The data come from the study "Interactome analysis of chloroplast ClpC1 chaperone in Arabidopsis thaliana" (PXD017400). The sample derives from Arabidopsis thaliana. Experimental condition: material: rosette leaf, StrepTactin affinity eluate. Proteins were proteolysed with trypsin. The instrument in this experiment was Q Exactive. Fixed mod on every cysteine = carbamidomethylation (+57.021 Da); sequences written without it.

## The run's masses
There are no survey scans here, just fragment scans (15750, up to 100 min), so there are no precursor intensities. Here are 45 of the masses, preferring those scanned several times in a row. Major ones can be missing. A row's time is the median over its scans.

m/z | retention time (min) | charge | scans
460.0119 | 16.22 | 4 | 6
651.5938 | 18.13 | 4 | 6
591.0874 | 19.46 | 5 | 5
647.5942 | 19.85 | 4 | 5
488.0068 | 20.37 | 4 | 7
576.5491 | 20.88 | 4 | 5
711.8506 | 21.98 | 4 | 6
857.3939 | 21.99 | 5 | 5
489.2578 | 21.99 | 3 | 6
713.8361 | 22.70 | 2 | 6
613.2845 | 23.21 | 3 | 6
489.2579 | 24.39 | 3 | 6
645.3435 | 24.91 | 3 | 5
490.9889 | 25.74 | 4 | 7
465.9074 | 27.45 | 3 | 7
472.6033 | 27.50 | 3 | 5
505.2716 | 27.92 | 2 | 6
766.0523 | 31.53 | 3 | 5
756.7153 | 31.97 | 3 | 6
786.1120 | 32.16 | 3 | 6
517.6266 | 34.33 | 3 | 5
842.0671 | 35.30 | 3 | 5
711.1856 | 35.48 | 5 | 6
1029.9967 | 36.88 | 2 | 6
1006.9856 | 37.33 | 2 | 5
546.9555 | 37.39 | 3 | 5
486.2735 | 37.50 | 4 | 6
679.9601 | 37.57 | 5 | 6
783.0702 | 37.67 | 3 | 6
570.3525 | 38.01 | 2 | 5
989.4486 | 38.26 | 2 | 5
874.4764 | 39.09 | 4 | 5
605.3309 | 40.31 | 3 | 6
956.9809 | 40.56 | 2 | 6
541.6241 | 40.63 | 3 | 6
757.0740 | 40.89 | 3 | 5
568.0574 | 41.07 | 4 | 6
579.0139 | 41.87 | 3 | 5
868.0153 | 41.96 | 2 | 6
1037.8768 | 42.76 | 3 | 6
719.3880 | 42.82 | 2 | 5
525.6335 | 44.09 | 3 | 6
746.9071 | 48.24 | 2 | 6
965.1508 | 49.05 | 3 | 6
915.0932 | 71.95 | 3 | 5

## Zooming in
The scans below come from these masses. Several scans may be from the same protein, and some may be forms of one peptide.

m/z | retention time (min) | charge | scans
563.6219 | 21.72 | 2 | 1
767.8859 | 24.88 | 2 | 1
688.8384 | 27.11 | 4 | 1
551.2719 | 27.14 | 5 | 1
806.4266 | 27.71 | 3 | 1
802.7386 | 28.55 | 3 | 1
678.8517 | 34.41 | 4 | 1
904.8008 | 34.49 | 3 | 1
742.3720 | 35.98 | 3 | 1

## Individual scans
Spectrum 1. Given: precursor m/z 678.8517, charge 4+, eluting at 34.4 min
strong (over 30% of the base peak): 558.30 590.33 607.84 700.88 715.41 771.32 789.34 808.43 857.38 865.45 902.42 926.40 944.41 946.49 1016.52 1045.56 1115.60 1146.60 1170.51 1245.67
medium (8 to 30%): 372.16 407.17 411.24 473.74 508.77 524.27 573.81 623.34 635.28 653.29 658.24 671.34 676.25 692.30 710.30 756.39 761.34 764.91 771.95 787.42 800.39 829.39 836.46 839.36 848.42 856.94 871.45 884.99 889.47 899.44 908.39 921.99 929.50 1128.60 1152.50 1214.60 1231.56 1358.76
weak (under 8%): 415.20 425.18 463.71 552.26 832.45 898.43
Fragment matches:
407.17: b4-H2O
425.18: b4
463.71: b9-H2O 2+
473.74: y9 2+
573.81: y11 2+
590.33: y17 3+
623.34: y12 2+
635.28: b6-H2O
653.29: b6
692.30: b7-H2O
710.30: b7
715.41: y14 2+
771.95: y15 2+
829.39: a8
832.45: y7
836.46: y16 2+
839.36: b8-H2O
857.38: b8
871.45: y8-H2O
884.99: y17 2+
889.47: y8
926.40: b9-H2O
944.41: b9
946.49: y9
1045.56: y10
1128.60: y11-H2O
1146.60: y11
1152.50: b11-H2O
1170.51: b11
1245.67: y12
1358.76: y13
Candidate sequences: {"EASHVEGFSPELALVTVGGGKELEEK": "99%"}

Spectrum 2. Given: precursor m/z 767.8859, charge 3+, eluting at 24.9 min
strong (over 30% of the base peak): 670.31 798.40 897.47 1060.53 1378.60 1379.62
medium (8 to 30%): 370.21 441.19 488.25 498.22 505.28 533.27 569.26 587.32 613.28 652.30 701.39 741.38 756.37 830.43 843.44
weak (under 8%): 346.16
Fragment matches: no ion series assigned
Candidate sequences: unidentified

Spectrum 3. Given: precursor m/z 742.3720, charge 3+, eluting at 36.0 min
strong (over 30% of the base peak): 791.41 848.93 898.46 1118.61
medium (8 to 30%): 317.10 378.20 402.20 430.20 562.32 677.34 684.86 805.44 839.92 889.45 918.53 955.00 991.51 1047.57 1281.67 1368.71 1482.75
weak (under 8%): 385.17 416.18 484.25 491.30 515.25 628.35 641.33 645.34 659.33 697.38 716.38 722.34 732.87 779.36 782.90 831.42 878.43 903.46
Fragment matches:
378.20: y4
402.20: a4
430.20: b4
562.32: y6
641.33: y12 2+
677.34: y7
684.86: y13 2+
732.87: y14-H2O 2+
782.90: y15-NH3 2+
791.41: y15 2+
805.44: y8
839.92: y16-H2O 2+
848.93: y16 2+
889.45: y17-H2O 2+
898.46: y17 2+
918.53: y9
955.00: y18 2+
1047.57: y10
1118.61: y11
1281.67: y12
1368.71: y13
1482.75: y14
Candidate sequences: {"DSNIVDVNSYAELKDAISSGK": "99%"}

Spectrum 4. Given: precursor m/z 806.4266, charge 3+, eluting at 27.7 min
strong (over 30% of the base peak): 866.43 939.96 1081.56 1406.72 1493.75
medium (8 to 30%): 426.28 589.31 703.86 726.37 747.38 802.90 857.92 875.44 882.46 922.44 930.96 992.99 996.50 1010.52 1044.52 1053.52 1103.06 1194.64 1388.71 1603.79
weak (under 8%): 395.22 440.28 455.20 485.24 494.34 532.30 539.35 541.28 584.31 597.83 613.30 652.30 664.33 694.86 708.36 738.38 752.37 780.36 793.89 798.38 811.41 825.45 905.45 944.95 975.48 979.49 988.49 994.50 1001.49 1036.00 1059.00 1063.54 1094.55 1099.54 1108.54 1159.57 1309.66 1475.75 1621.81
Fragment matches:
426.28: b4
485.24: int NIEQ
539.35: b5
541.28: y10 2+
589.31: y5
597.83: y11 2+
694.86: y13-H2O 2+
703.86: y13 2+
708.36: y6-H2O
726.37: y6
738.38: y14-H2O 2+
747.38: y14 2+
802.90: y15-NH3 2+
811.41: y15 2+
825.45: y7
866.43: y16-H2O 2+
875.44: y16 2+
882.46: y8
930.96: y17-H2O 2+
939.96: y17 2+
996.50: y18 2+
1010.52: y9
1044.52: y19-H2O 2+
1053.52: y19 2+
1063.54: y10-H2O
1081.56: y10
1094.55: y20-NH3 2+
1103.06: y20 2+
1194.64: y11
1309.66: y12
1388.71: y13-H2O
1406.72: y13
1475.75: y14-H2O
1493.75: y14
1603.79: y15-H2O
1621.81: y15
Candidate sequences: {"VLVNIEQQSPDIAQGVHGHFTK": "99%"}

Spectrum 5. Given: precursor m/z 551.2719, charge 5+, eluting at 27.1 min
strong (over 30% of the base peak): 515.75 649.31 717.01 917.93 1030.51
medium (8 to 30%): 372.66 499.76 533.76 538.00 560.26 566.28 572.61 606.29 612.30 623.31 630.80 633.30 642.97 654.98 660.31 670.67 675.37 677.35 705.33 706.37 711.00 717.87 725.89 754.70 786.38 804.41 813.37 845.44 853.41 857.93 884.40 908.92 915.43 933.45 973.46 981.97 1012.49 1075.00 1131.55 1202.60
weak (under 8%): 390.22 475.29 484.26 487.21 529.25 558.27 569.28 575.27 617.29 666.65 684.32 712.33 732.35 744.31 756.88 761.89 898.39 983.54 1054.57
Fragment matches:
475.29: y4
515.75: y9 2+
566.28: y10 2+
569.28: y16 3+
612.30: y17 3+
654.98: y18 3+
675.37: y6
684.32: int PEEAEK
717.01: b19 3+
754.70: y20 3+
804.41: y7
853.41: y16 2+
908.92: y17-H2O 2+
915.43: y8-H2O
917.93: y17 2+
933.45: y8
973.46: y18-NH3 2+
981.97: y18 2+
1012.49: y9-H2O
1030.51: y9
1075.00: b19 2+
1131.55: y10
1202.60: y11
Candidate sequences: {"TLEFLWQEGHTAHATPEEAEKEAK": "99%"}

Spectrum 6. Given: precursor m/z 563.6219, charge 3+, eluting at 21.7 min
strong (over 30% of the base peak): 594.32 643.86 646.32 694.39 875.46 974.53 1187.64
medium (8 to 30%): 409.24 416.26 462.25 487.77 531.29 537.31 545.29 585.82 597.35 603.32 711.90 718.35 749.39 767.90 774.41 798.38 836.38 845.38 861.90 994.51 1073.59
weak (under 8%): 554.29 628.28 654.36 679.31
Fragment matches:
416.26: y3
487.77: y8 2+
531.29: y4
585.82: y10-NH3 2+
594.32: y10 2+
643.86: y11 2+
646.32: y5
694.39: y12 2+
774.41: y6
875.46: y7
974.53: y8
1073.59: y9
1187.64: y10
Candidate sequences: {"DGETVNVVTKDDIQR": "99%"}

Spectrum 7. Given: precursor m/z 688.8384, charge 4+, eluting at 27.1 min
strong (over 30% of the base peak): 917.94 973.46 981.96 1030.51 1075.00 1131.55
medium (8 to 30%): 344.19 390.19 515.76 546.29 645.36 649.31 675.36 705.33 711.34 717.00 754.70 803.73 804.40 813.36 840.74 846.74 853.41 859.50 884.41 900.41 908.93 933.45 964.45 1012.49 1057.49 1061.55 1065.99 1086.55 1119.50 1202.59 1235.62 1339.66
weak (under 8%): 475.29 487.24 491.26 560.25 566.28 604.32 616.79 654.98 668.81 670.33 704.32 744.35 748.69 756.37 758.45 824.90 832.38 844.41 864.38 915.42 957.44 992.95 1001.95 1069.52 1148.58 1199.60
The same neutral mass as scan 5, at another charge and at about the same time. The peaks in common include that scan's y10, y10 2+, y11, y16 2+, y17 2+, y18 2+, y18 3+ and y20 3+.
Fragment matches:
344.19: b3
475.29: y4
515.76: y9 2+
566.28: y10 2+
654.98: y18 3+
670.33: y12 2+
675.36: y6
717.00: b19 3+
754.70: y20 3+
756.37: y14 2+
803.73: y21 3+
804.40: y7
824.90: y15 2+
844.41: y16-H2O 2+
846.74: y22 3+
853.41: y16 2+
908.93: y17-H2O 2+
917.94: y17 2+
933.45: y8
973.46: y18-NH3 2+
981.96: y18 2+
1012.49: y9-H2O
1030.51: y9
1065.99: b19-H2O 2+
1075.00: b19 2+
1131.55: y10
1202.59: y11
1339.66: y12
Candidate sequences: {"TLEFLWQEGHTAHATPEEAEKEAK": "99%"}

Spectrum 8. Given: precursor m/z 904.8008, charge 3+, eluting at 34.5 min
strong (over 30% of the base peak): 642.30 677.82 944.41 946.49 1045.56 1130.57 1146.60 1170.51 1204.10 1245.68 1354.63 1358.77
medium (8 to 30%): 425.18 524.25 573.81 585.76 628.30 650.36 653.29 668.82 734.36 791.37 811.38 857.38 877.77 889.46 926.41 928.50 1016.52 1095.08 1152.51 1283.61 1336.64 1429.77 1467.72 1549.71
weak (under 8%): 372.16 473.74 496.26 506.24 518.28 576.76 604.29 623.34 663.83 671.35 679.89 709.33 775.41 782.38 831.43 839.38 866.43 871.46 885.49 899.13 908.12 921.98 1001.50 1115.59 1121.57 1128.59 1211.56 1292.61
Same neutral mass as scan 1, at another charge and at about the same time. Recurring here: scan 1's y9, y9 2+, y10, y11, y11 2+, y12, y12 2+ and y13.
Fragment matches:
425.18: b4
473.74: y9 2+
506.24: b5-H2O
518.28: y4
524.25: b5
573.81: y11 2+
576.76: b11-H2O 2+
585.76: b11 2+
623.34: y12 2+
642.30: b12 2+
653.29: b6
668.82: b13-H2O 2+
677.82: b13 2+
679.89: y13 2+
734.36: b14 2+
839.38: b8-H2O
857.38: b8
871.46: y8-H2O
889.46: y8
899.13: parent-NH3 3+
926.41: b9-H2O
928.50: y18 2+
944.41: b9
946.49: y9
1045.56: y10
1095.08: y21 2+
1128.59: y11-H2O
1146.60: y11
1152.51: b11-H2O
1170.51: b11
1245.68: y12
1283.61: b12
1336.64: b13-H2O
1354.63: b13
1358.77: y13
1429.77: y14
1467.72: b14
Candidate sequences: {"EASHVEGFSPELALVTVGGGKELEEK": "99%"}

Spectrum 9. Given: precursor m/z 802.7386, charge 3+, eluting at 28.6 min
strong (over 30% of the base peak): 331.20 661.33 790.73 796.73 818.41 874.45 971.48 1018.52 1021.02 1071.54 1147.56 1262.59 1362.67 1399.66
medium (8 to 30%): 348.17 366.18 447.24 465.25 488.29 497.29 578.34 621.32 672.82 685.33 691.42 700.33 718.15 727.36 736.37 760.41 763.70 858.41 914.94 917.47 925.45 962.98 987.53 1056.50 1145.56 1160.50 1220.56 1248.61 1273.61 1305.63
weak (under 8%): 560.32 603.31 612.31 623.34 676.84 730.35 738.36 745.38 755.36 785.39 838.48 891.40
Fragment matches:
348.17: b3-H2O
366.18: b3
447.24: b4-H2O
465.25: b4
488.29: y4
560.32: b5-H2O
578.34: b5
603.31: y5
621.32: b11-H2O 2+
691.42: b6
700.33: y12 2+
736.37: b13-H2O 2+
745.38: b13 2+
755.36: y13-H2O 2+
796.73: parent-H2O 3+
818.41: y7
858.41: y15 2+
914.94: y16 2+
917.47: y8
962.98: y17-NH3 2+
971.48: y17 2+
1018.52: y9
1021.02: y18 2+
1071.54: y19 2+
1147.56: y10
1262.59: y11
1399.66: y12
Candidate sequences: {"[Formyl]-VHTVLISTQHDETVTNDEIAR": "70%", "VHT[Formyl]VLISTQHDETVTNDEIAR": "5%", "another sequence or form": "25%"}

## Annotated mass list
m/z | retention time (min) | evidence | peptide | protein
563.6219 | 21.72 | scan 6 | DGETVNVVTKDDIQR | IMPDH
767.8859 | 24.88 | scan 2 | unknown | -
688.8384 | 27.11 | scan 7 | TLEFLWQEGHTAHATPEEAEKEAK | OVA6
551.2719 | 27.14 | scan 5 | TLEFLWQEGHTAHATPEEAEKEAK | OVA6
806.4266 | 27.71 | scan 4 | VLVNIEQQSPDIAQGVHGHFTK | SAM1 (or a close relative)
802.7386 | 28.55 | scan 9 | [Formyl]-VHTVLISTQHDETVTNDEIAR (uncertain) | SAM1 (or a close relative), if the peptide is right
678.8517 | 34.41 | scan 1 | EASHVEGFSPELALVTVGGGKELEEK | OVA6
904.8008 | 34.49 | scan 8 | EASHVEGFSPELALVTVGGGKELEEK | OVA6
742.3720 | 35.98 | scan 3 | DSNIVDVNSYAELKDAISSGK | OVA6

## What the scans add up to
- Scans 1, 3, 5, 7 and 8: 3 peptides of Proline--tRNA ligase, chloroplastic/mitochondrial (OVA6, Q9FYR6). These scans cover residues 139-164, 212-235 and 468-488 of its 543 residues.